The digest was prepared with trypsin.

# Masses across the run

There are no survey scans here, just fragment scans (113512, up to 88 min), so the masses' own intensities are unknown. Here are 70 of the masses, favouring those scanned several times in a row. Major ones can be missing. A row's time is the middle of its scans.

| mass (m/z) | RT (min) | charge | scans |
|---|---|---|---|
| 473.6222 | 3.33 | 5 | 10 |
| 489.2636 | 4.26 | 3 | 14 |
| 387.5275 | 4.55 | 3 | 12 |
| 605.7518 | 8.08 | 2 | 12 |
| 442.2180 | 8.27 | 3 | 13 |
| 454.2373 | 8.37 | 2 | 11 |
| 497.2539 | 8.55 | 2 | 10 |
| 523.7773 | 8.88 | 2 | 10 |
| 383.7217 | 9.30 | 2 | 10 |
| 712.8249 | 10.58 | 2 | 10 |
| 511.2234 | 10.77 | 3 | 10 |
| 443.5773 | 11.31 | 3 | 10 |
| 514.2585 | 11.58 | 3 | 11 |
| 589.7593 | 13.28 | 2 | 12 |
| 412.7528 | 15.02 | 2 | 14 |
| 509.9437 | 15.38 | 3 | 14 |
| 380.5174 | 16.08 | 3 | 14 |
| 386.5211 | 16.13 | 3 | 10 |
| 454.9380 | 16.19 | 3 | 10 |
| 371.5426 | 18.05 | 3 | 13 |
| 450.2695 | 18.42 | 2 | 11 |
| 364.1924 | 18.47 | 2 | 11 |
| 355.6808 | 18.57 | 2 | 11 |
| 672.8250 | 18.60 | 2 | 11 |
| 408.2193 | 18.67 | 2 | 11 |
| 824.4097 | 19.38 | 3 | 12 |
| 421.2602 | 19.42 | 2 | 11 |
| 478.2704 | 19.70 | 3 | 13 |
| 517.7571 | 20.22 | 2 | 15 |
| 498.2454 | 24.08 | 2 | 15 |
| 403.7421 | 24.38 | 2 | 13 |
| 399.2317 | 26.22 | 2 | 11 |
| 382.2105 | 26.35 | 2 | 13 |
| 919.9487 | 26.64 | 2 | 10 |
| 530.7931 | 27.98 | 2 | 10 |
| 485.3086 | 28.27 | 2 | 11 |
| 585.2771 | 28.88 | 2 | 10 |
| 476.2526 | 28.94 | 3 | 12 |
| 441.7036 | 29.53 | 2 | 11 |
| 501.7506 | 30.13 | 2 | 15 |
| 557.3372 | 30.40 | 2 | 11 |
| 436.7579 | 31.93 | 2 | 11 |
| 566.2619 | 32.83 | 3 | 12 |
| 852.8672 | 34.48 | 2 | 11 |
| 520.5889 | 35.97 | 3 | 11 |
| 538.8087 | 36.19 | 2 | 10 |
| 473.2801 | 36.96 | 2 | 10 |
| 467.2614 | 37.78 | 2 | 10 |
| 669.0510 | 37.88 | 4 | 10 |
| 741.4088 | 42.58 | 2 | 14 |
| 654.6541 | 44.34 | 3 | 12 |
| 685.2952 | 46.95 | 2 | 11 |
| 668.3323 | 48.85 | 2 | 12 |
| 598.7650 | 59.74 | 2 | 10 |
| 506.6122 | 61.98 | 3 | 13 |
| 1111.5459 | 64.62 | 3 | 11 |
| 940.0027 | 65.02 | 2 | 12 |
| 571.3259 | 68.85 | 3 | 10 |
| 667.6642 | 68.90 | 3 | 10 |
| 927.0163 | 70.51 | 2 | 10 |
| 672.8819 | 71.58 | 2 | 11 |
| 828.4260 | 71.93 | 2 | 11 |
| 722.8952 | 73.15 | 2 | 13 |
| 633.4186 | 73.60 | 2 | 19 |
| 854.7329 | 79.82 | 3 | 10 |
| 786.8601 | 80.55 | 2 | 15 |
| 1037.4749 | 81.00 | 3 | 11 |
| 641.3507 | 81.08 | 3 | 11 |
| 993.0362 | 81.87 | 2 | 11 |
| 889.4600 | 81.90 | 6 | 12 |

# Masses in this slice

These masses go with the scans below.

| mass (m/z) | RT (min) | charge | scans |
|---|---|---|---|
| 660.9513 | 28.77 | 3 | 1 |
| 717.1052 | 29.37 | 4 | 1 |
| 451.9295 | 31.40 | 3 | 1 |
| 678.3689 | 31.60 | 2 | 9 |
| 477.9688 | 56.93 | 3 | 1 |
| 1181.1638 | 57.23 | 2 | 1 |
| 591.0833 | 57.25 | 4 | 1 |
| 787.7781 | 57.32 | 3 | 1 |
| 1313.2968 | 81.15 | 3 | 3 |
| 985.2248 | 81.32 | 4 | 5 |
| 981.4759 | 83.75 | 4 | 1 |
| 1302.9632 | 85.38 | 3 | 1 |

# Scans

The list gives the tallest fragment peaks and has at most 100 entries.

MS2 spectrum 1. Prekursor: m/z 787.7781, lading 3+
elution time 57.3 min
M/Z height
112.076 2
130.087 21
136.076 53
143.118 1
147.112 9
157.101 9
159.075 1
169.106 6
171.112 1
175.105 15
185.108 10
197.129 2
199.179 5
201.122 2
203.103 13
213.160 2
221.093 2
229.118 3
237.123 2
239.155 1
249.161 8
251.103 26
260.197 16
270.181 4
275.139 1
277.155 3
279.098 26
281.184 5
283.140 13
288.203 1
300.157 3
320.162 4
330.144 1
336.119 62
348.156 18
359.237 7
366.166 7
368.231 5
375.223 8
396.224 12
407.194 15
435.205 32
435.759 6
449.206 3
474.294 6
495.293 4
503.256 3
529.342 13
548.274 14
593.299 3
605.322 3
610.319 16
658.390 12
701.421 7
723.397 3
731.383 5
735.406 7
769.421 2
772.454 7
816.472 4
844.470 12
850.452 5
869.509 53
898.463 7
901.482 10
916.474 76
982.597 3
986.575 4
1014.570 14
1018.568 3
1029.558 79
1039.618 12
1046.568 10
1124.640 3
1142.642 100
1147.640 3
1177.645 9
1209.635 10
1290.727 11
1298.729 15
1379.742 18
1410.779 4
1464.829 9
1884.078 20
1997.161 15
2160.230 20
Top hit: TTYISQRPVYLGLPANLVDLK (prob. 99%)
Peaks accounted for:
| m/z | ion |
|---|---|
| 130.087 | y1-NH3 |
| 136.076 | immonium Y |
| 147.112 | y1 |
| 175.105 | a2 |
| 203.103 | b2 |
| 260.197 | y2 |
| 283.140 | internal PAN |
| 348.156 | b3-H2O |
| 366.166 | b3 |
| 375.223 | y3 |
| 396.224 | internal LPAN |
| 474.294 | y4 |
| 495.293 | internal PANLV |
| 548.274 | b5-H2O |
| 605.322 | b10++ |
| 610.319 | internal PANLVD |
| 658.390 | y12++ |
| 701.421 | y6 |
| 772.454 | y7 |
| 850.452 | b7 |
| 869.509 | y8 |
| 982.597 | y9 |
| 1018.568 | a9 |
| 1039.618 | y10 |
| 1046.568 | b9 |
| 1209.635 | b10 |
| 1298.729 | y12-NH3 |
| 1379.742 | b12 |

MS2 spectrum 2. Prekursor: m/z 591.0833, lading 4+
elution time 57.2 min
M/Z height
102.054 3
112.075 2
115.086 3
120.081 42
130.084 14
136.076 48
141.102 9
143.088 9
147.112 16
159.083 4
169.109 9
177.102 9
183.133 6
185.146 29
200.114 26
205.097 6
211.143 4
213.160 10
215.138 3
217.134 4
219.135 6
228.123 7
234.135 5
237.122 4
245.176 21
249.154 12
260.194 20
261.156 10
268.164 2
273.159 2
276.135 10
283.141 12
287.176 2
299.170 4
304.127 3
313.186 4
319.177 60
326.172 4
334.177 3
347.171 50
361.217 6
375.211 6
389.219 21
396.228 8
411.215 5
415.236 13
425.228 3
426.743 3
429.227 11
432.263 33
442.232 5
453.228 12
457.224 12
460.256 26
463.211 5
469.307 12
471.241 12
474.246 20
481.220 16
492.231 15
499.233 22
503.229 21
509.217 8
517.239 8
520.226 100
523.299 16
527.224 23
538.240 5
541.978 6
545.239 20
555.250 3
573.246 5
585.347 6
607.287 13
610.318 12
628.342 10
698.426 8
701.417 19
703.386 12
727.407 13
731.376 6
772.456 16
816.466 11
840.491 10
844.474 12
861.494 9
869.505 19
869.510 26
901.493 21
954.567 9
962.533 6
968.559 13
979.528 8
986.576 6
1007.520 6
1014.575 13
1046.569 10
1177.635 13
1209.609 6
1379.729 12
Same neutral mass as scan 1, in a different charge state and at about the same time. Shared peaks include scan 1's b9, b10, b12, y1, y2, y6, y7 and y8.
Top hit: TTYISQRPVYLGLPANLVDLK (prob. 90%)
Peaks accounted for:
| m/z | ion |
|---|---|
| 130.084 | y1-NH3 |
| 136.076 | immonium Y |
| 147.112 | y1 |
| 260.194 | y2 |
| 426.743 | y8-NH3++ |
| 474.246 | b8++ |
| 701.417 | y6 |
| 772.456 | y7 |
| 869.510 | y8 |
| 1046.569 | b9 |
| 1209.609 | b10 |
| 1379.729 | b12 |

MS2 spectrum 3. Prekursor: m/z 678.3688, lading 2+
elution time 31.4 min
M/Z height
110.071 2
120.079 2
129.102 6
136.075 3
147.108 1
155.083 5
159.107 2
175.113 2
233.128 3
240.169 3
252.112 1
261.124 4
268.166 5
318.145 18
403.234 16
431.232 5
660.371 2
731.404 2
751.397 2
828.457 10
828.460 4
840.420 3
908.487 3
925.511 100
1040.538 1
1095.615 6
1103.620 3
Top hit: YPGIPPASVGIER (prob. 99%)
Peaks accounted for:
| m/z | ion |
|---|---|
| 136.075 | immonium Y |
| 155.083 | internal PG |
| 233.128 | a2 |
| 261.124 | b2 |
| 268.166 | internal PGI |
| 318.145 | b3 |
| 403.234 | a4 |
| 431.232 | b4 |
| 660.371 | y6 |
| 731.404 | y7 |
| 828.457 | y8 |
| 908.487 | y9-NH3 |
| 925.511 | y9 |
| 1095.615 | y11 |

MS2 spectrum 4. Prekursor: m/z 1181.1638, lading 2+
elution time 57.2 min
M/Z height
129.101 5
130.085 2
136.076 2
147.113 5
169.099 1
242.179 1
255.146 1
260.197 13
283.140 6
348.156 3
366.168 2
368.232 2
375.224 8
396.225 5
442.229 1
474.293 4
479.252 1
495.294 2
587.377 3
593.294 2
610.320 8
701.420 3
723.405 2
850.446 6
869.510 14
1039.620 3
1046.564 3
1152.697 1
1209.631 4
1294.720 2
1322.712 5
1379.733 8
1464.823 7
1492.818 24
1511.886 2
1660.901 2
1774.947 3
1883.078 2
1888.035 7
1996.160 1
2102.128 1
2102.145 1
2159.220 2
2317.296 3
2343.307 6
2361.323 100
Same neutral mass as scan 1, in a different charge state and at about the same time. Shared peaks include that scan's b12, y1, y2, y3, y4, y6, y8 and y10.
Top hit: TTYISQRPVYLGLPANLVDLK (prob. 99%)
Peaks accounted for:
| m/z | ion |
|---|---|
| 129.101 | y1-H2O |
| 130.085 | y1-NH3 |
| 136.076 | immonium Y |
| 147.113 | y1 |
| 169.099 | internal PA |
| 260.197 | y2 |
| 283.140 | internal PAN |
| 348.156 | b3-H2O |
| 366.168 | b3 |
| 375.224 | y3 |
| 396.225 | internal LPAN |
| 442.229 | internal NLVD |
| 474.293 | y4 |
| 479.252 | b4 |
| 495.294 | internal PANLV |
| 587.377 | y5 |
| 610.320 | internal PANLVD |
| 701.420 | y6 |
| 850.446 | b7 |
| 869.510 | y8 |
| 1039.620 | y10 |
| 1046.564 | b9 |
| 1152.697 | y11 |
| 1209.631 | b10 |
| 1294.720 | a11 |
| 1322.712 | b11 |
| 1379.733 | b12 |
| 1464.823 | a13 |
| 1492.818 | b13 |
| 1511.886 | y14 |
| 1660.901 | b15 |
| 1774.947 | b16 |
| 1883.078 | y17 |
| 1888.035 | b17 |
| 1996.160 | y18 |
| 2102.128 | b19 |
| 2159.220 | y19 |
| 2361.323 | parent |

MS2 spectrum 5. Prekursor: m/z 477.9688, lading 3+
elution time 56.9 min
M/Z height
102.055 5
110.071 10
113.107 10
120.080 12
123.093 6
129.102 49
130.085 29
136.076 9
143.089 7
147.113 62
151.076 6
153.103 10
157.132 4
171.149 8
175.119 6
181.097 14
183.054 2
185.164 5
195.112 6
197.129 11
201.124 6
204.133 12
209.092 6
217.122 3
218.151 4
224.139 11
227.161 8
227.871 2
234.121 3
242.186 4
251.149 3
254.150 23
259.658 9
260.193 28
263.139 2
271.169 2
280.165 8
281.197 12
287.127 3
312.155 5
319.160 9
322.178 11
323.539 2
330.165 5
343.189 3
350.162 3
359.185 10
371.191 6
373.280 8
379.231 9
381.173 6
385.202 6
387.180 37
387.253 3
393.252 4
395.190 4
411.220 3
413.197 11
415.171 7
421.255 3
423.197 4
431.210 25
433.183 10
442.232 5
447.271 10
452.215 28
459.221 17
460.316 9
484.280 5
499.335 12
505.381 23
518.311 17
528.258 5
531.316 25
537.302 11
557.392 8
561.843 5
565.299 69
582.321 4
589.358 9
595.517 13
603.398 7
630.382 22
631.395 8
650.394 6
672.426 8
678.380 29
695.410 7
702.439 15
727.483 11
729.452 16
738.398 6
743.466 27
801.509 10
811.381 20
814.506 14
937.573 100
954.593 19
Top hit: PVLHALVLESLLK (prob. 99%)
Peaks accounted for:
| m/z | ion |
|---|---|
| 102.055 | immonium E |
| 110.071 | immonium H |
| 129.102 | y1-H2O |
| 130.085 | y1-NH3 |
| 147.113 | y1 |
| 197.129 | b2 |
| 224.139 | b4++ |
| 242.186 | y2-H2O |
| 259.658 | b5++ |
| 260.193 | y2 |
| 312.155 | internal LES-H2O |
| 330.165 | internal LES |
| 373.280 | y3 |
| 421.255 | internal VLHA |
| 447.271 | b4 |
| 460.316 | y4 |
| 518.311 | b5 |
| 561.843 | y10++ |
| 589.358 | y5 |
| 603.398 | a6 |
| 631.395 | b6 |
| 702.439 | y6 |
| 801.509 | y7 |
| 954.593 | b9-H2O |

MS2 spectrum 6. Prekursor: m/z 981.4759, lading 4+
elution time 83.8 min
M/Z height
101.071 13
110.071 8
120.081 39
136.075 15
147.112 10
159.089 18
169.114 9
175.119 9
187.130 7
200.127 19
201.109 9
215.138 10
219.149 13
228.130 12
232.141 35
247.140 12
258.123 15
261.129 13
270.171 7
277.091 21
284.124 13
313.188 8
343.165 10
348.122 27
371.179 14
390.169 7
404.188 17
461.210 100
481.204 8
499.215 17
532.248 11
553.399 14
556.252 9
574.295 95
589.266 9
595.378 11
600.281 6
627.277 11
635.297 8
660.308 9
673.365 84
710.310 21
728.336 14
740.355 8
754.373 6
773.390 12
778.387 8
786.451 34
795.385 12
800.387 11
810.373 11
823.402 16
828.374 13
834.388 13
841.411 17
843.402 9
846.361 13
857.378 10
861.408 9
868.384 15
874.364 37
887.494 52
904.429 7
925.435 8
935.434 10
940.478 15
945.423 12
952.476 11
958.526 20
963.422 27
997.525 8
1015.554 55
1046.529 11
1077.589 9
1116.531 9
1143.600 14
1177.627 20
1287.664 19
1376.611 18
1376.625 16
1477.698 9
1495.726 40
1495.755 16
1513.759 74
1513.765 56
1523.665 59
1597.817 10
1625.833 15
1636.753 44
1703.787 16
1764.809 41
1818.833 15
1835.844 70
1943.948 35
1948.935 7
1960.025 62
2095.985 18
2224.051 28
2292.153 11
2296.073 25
Top hit: VFMEQPHYTENFIQAIM(+15.99)EAIPEGSQGATLVIGGDGR selected as M+1 (prob. 98%)
Peaks accounted for:
| m/z | ion |
|---|---|
| 101.071 | immonium Q |
| 110.071 | immonium H |
| 120.081 | immonium F |
| 136.075 | immonium Y |
| 175.119 | y1 |
| 215.138 | internal TL |
| 219.149 | a2 |
| 232.141 | y2 |
| 247.140 | b2 |
| 261.129 | internal IM(+15.99) |
| 284.124 | internal PEG |
| 313.188 | internal IQA |
| 348.122 | internal M(+15.99)EA |
| 390.169 | internal IM(+15.99)E |
| 404.188 | y4 |
| 461.210 | y5 |
| 499.215 | internal PEGSQ |
| 574.295 | y6 |
| 635.297 | b5 |
| 673.365 | y7 |
| 786.451 | y8 |
| 810.373 | b13-NH3++ |
| 887.494 | y9 |
| 958.526 | y10 |
| 1015.554 | y11 |
| 1143.600 | y12 |
| 1287.664 | y14 |
| 1376.611 | b11 |
| 1495.755 | y16-H2O |
| 1513.759 | y16 |
| 1523.665 | b12 |
| 1636.753 | b13 |
| 1764.809 | b14 |
| 1818.833 | b15-NH3 |
| 1835.844 | b15 |
| 1948.935 | b16 |
| 2095.985 | b17 |
| 2296.073 | b19 |

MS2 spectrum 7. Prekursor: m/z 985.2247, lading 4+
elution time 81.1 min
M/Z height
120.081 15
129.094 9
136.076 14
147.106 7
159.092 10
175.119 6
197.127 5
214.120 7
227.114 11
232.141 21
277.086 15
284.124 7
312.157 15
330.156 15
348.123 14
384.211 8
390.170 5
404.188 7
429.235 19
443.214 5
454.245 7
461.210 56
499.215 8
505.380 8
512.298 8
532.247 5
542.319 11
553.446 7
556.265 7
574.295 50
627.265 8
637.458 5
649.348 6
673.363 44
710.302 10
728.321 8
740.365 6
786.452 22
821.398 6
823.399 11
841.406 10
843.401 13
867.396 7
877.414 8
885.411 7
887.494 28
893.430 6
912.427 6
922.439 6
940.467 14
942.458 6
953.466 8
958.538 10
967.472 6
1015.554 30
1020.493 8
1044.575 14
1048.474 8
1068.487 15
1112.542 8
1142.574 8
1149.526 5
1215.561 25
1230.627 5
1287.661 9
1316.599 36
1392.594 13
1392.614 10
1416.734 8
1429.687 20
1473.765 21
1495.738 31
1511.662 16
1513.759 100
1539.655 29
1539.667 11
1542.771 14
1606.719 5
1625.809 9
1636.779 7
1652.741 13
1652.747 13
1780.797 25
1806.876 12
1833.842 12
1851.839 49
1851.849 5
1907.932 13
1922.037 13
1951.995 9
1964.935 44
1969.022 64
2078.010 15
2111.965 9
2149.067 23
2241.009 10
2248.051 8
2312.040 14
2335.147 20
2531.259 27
Top hit: VFM(+15.99)EQPHYTENFIQAIM(+15.99)EAIPEGSQGATLVIGGDGR (prob. 99%)
Peaks accounted for:
| m/z | ion |
|---|---|
| 120.081 | immonium F |
| 136.076 | immonium Y |
| 175.119 | y1 |
| 232.141 | y2 |
| 277.086 | internal M(+15.99)E |
| 284.124 | internal PEG |
| 348.123 | internal M(+15.99)EA |
| 390.170 | internal IM(+15.99)E |
| 404.188 | y4 |
| 461.210 | y5 |
| 499.215 | internal PEGSQ |
| 574.295 | y6 |
| 673.363 | y7 |
| 786.452 | y8 |
| 821.398 | b7-CH4SO |
| 867.396 | b7-H2O |
| 887.494 | y9 |
| 958.538 | y10 |
| 1015.554 | y11 |
| 1230.627 | y13 |
| 1287.661 | y14 |
| 1392.594 | b11 |
| 1495.738 | y16-H2O |
| 1511.662 | a12 |
| 1513.759 | y16 |
| 1539.655 | b12 |
| 1652.741 | b13 |
| 1780.797 | b14 |
| 1833.842 | b15-H2O |
| 1851.839 | b15 |
| 1964.935 | b16 |
| 2111.965 | b17 |
| 2241.009 | b18 |
| 2248.051 | b19-CH4SO |
| 2312.040 | b19 |

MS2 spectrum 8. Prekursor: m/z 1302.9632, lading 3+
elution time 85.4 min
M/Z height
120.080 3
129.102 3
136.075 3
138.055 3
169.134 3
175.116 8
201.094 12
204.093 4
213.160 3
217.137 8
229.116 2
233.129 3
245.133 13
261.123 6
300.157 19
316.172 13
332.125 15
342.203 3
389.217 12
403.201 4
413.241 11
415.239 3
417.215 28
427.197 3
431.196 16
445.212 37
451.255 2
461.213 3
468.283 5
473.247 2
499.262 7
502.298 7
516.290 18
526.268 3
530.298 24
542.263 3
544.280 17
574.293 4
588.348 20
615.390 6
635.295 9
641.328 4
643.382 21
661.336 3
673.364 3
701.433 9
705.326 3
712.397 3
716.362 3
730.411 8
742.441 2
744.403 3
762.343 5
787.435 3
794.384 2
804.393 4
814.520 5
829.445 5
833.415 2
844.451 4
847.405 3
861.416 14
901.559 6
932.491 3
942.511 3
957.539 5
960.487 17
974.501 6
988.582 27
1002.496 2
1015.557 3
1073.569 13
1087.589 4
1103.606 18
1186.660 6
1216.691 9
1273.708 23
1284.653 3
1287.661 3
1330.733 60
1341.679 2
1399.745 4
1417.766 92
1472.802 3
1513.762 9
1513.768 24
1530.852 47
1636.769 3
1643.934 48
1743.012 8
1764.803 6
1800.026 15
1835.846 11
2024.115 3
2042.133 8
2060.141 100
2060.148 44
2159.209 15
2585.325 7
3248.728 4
Top hit: VFMEQPHYTENFIQAIMEAIPEGSQGATLVIGGDGR selected as M+1 (prob. 85%)
Peaks accounted for:
| m/z | ion |
|---|---|
| 120.080 | immonium F |
| 136.075 | immonium Y |
| 175.116 | y1 |
| 461.213 | y5 |
| 574.293 | y6 |
| 635.295 | b5 |
| 673.364 | y7 |
| 762.343 | b12++ |
| 1015.557 | y11 |
| 1287.661 | y14 |
| 1513.762 | y16 |
| 1636.769 | b13 |
| 1764.803 | b14 |
| 1835.846 | b15 |

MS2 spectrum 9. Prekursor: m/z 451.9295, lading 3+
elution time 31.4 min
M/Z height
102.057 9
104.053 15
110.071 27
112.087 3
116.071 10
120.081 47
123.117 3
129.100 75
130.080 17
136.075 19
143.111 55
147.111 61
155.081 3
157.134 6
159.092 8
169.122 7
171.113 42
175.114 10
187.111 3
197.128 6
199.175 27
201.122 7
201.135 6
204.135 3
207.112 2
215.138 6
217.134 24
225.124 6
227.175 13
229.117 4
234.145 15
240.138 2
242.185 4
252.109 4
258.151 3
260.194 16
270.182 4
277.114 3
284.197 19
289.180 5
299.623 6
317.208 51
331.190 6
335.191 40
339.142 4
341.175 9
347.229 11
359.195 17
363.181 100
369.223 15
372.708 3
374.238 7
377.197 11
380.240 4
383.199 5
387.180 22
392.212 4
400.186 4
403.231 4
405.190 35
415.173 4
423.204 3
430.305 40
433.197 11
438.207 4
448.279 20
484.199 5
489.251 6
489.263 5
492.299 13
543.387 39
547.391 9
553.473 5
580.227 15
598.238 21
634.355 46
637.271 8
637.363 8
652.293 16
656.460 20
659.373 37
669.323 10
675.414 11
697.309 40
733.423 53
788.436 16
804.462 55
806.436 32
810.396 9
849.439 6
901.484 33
Top hit: MQHSNVLIIGLK selected as M+1 (prob. 99%)
Peaks accounted for:
| m/z | ion |
|---|---|
| 104.053 | immonium M |
| 110.071 | immonium H |
| 147.111 | y1 |
| 242.185 | y2-H2O |
| 260.194 | y2 |
| 284.197 | internal IIG |
| 299.623 | b5++ |
| 339.142 | internal HSN |
| 430.305 | y4 |
| 438.207 | internal HSNV |
| 484.199 | b4 |
| 543.387 | y5 |
| 580.227 | b5-H2O |
| 598.238 | b5 |
| 656.460 | y6 |
| 697.309 | b6 |
| 810.396 | b7 |

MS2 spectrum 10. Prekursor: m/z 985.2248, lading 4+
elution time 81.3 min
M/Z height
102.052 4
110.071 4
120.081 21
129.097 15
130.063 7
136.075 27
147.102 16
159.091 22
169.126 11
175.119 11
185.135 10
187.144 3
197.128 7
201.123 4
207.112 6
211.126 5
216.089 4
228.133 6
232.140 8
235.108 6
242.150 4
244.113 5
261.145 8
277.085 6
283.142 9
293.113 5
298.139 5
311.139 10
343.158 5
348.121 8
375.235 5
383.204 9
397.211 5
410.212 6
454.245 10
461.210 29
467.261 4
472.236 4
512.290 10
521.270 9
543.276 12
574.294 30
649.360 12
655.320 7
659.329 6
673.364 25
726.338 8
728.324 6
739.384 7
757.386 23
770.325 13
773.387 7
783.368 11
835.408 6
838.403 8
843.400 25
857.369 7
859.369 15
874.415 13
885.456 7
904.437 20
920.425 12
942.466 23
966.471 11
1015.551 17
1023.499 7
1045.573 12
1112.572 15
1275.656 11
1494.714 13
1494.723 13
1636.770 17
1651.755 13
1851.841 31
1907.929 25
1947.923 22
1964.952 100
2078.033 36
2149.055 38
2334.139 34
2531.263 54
Top hit: VFM(+15.99)EQPHYTENFIQAIM(+15.99)EAIPEGSQGATLVIGGDGR (prob. 30%) / VFMEQP(+15.99)HYTENFIQAIM(+15.99)EAIPEGSQGATLVIGGDGR (prob. 5%)
The peaks do not settle the modification site.
Peaks accounted for (first sequence):
| m/z | ion |
|---|---|
| 110.071 | immonium H |
| 120.081 | immonium F |
| 136.075 | immonium Y |
| 175.119 | y1 |
| 228.133 | internal IGG |
| 232.140 | y2 |
| 343.158 | internal IGGD |
| 348.121 | internal M(+15.99)EA |
| 397.211 | internal IPEG |
| 461.210 | y5 |
| 574.294 | y6 |
| 673.364 | y7 |
| 757.386 | y16++ |
| 770.325 | b12++ |
| 1015.551 | y11 |
| 1851.841 | b15 |

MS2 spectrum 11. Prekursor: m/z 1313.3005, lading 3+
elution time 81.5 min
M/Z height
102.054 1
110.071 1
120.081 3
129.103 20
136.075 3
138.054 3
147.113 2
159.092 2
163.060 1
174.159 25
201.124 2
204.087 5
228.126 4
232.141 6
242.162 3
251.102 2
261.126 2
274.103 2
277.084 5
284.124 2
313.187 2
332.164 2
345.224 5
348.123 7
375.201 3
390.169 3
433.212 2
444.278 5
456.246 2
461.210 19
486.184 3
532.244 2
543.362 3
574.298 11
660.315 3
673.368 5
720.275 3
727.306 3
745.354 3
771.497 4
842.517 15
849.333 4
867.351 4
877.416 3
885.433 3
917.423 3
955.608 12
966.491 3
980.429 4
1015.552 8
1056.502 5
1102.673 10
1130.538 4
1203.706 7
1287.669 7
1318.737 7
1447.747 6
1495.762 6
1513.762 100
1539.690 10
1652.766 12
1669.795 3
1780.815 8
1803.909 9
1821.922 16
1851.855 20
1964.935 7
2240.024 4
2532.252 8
Top hit: VFM(+15.99)EQPHYTENFIQAIM(+15.99)EAIPEGSQGATLVIGGDGR (prob. 35%) / VFMEQP(+15.99)HYTENFIQAIM(+15.99)EAIPEGSQGATLVIGGDGR (prob. 5%)
The peaks do not settle the modification site.
Peaks accounted for (first sequence):
| m/z | ion |
|---|---|
| 102.054 | immonium E |
| 110.071 | immonium H |
| 120.081 | immonium F |
| 136.075 | immonium Y |
| 232.141 | y2 |
| 261.126 | internal IM(+15.99) |
| 274.103 | internal EGS |
| 277.084 | internal M(+15.99)E |
| 284.124 | internal PEG |
| 313.187 | internal IQA |
| 332.164 | internal AIM(+15.99) |
| 348.123 | internal M(+15.99)EA |
| 390.169 | internal IM(+15.99)E |
| 461.210 | y5 |
| 574.298 | y6 |
| 673.368 | y7 |
| 917.423 | b15-H2O++ |
| 1015.552 | y11 |
| 1056.502 | b17++ |
| 1287.669 | y14 |
| 1495.762 | y16-H2O |
| 1513.762 | y16 |
| 1539.690 | b12 |
| 1652.766 | b13 |
| 1780.815 | b14 |
| 1851.855 | b15 |
| 1964.935 | b16 |

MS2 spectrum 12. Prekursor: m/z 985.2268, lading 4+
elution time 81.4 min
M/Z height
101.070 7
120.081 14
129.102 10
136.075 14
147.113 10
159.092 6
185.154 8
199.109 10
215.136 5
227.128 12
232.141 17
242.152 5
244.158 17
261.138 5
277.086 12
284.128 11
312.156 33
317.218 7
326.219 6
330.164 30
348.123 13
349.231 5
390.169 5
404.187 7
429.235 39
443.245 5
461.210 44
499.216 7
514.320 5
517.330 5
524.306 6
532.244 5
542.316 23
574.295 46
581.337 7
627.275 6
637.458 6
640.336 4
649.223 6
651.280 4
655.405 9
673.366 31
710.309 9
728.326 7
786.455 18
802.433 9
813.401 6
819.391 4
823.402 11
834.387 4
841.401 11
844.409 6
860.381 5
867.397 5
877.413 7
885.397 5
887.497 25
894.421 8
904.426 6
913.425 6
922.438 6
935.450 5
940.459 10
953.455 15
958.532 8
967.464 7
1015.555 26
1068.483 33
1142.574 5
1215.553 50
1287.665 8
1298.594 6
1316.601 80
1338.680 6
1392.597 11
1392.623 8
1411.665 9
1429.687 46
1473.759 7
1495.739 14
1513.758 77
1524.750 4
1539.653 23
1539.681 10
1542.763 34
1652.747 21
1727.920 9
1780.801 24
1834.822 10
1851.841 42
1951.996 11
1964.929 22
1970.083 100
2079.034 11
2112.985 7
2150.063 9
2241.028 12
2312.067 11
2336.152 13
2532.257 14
Same precursor as scan 7 and at about the same time. The peaks in common include scan 7's y6, y7, y8, y9, y10, y11, y14 and y16.
Top hit: VFM(+15.99)EQPHYTENFIQAIM(+15.99)EAIPEGSQGATLVIGGDGR (prob. 99%)
Peaks accounted for:
| m/z | ion |
|---|---|
| 101.070 | immonium Q |
| 120.081 | immonium F |
| 136.075 | immonium Y |
| 232.141 | y2 |
| 348.123 | internal M(+15.99)EA |
| 390.169 | internal IM(+15.99)E |
| 404.187 | y4 |
| 461.210 | y5 |
| 499.216 | internal PEGSQ |
| 574.295 | y6 |
| 651.280 | b5 |
| 673.366 | y7 |
| 786.455 | y8 |
| 885.397 | b7 |
| 887.497 | y9 |
| 958.532 | y10 |
| 1015.555 | y11 |
| 1287.665 | y14 |
| 1392.597 | b11 |
| 1495.739 | y16-H2O |
| 1513.758 | y16 |
| 1539.653 | b12 |
| 1652.747 | b13 |
| 1780.801 | b14 |
| 1834.822 | b15-NH3 |
| 1851.841 | b15 |
| 1964.929 | b16 |
| 2241.028 | b18 |
| 2312.067 | b19 |

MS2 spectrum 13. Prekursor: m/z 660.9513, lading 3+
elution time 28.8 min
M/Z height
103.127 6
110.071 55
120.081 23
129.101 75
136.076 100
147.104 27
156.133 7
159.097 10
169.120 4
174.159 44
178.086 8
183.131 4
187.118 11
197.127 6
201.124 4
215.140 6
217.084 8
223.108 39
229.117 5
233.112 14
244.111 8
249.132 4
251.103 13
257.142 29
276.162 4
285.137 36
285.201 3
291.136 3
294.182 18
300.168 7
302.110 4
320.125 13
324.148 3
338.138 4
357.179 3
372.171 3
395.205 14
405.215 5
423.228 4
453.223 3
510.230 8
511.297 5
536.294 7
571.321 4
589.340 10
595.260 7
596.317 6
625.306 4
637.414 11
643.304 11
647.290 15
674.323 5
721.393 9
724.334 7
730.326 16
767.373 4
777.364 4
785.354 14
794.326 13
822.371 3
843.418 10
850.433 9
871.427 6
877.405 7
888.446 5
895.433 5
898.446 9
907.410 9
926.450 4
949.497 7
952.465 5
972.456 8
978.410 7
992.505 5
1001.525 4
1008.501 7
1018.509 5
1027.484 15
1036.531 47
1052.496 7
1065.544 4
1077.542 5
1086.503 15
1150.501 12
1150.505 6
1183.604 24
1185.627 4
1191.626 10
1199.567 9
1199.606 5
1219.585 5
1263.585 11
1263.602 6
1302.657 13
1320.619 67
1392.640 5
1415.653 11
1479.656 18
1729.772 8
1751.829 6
Top hit: YSSYSELNEIM(+15.99)HDYGR selected as M+1 (prob. 98%)
Peaks accounted for:
| m/z | ion |
|---|---|
| 110.071 | immonium H |
| 136.076 | immonium Y |
| 223.108 | a2 |
| 251.103 | b2 |
| 320.125 | b3-H2O |
| 324.148 | y5++ |
| 338.138 | b3 |
| 357.179 | internal ELN |
| 395.205 | y3 |
| 510.230 | y4 |
| 647.290 | y5 |
| 730.326 | y6-CH4SO |
| 794.326 | y6 |
| 843.418 | y7-CH4SO |
| 907.410 | y7 |
| 972.456 | y8-CH4SO |
| 1086.503 | y9-CH4SO |
| 1150.501 | y9 |
| 1263.585 | y10 |
| 1392.640 | y11 |
| 1415.653 | y12-CH4SO |
| 1479.656 | y12 |
| 1729.772 | y14 |

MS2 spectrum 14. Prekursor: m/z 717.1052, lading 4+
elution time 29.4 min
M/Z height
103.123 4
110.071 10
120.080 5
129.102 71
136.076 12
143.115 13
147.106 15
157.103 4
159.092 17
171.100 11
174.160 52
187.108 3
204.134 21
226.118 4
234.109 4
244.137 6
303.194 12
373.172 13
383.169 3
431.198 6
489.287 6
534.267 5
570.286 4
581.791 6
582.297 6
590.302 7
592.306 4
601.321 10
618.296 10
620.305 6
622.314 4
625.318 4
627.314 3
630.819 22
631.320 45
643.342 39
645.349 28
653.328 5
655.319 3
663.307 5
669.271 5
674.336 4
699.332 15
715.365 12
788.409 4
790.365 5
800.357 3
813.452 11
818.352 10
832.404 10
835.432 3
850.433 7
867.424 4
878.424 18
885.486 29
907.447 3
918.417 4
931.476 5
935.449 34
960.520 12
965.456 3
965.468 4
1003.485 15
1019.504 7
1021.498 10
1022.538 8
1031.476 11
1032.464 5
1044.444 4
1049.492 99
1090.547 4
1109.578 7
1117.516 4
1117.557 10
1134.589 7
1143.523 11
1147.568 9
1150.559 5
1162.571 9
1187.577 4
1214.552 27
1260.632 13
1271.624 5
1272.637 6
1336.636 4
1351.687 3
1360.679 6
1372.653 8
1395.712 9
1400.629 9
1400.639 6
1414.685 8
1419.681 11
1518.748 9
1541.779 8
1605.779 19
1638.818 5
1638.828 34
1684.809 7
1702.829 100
Top hit: LGHGHVNYGNIPSVM(+15.99)YSHPEVAWVGK selected as M+1 (prob. 98%)
Peaks accounted for:
| m/z | ion |
|---|---|
| 110.071 | immonium H |
| 129.102 | y1-H2O |
| 136.076 | immonium Y |
| 159.092 | immonium W |
| 187.108 | y2-NH3 |
| 204.134 | y2 |
| 431.198 | b8-NH3++ |
| 489.287 | y4 |
| 581.791 | b11++ |
| 582.297 | b11++ isotope |
| 601.321 | b6 |
| 715.365 | b7 |
| 850.433 | a8 |
| 878.424 | b8 |
| 885.486 | y8 |
| 918.417 | b9-NH3 |
| 935.449 | b9 |
| 965.468 | y17++ |
| 1021.498 | a10 |
| 1022.538 | y9 |
| 1031.476 | b10-H2O |
| 1032.464 | b10-NH3 |
| 1049.492 | b10 |
| 1109.578 | y10 |
| 1134.589 | a11 |
| 1162.571 | b11 |
| 1272.637 | y11 |
| 1419.681 | y12 |
| 1518.748 | y13 |
| 1541.779 | y14-CH4SO |
| 1605.779 | y14 |
| 1638.828 | y15-CH4SO |
| 1684.809 | y15-H2O |
| 1702.829 | y15 |

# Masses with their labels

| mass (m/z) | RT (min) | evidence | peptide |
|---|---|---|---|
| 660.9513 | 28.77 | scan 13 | YSSYSELNEIM(+15.99)HDYGR selected as M+1 |
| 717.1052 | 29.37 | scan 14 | LGHGHVNYGNIPSVM(+15.99)YSHPEVAWVGK selected as M+1 |
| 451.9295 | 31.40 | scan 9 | MQHSNVLIIGLK selected as M+1 |
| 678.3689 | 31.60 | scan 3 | YPGIPPASVGIER |
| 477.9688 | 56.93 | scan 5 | PVLHALVLESLLK |
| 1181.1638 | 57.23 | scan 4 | TTYISQRPVYLGLPANLVDLK |
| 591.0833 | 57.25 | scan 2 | TTYISQRPVYLGLPANLVDLK |
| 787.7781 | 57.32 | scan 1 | TTYISQRPVYLGLPANLVDLK |
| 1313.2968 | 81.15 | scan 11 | VFM(+15.99)EQPHYTENFIQAIM(+15.99)EAIPEGSQGATLVIGGDGR (only a guess) |
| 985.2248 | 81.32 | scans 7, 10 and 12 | VFM(+15.99)EQPHYTENFIQAIM(+15.99)EAIPEGSQGATLVIGGDGR |
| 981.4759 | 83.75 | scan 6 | VFMEQPHYTENFIQAIM(+15.99)EAIPEGSQGATLVIGGDGR selected as M+1 |
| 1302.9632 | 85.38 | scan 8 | VFMEQPHYTENFIQAIMEAIPEGSQGATLVIGGDGR selected as M+1 |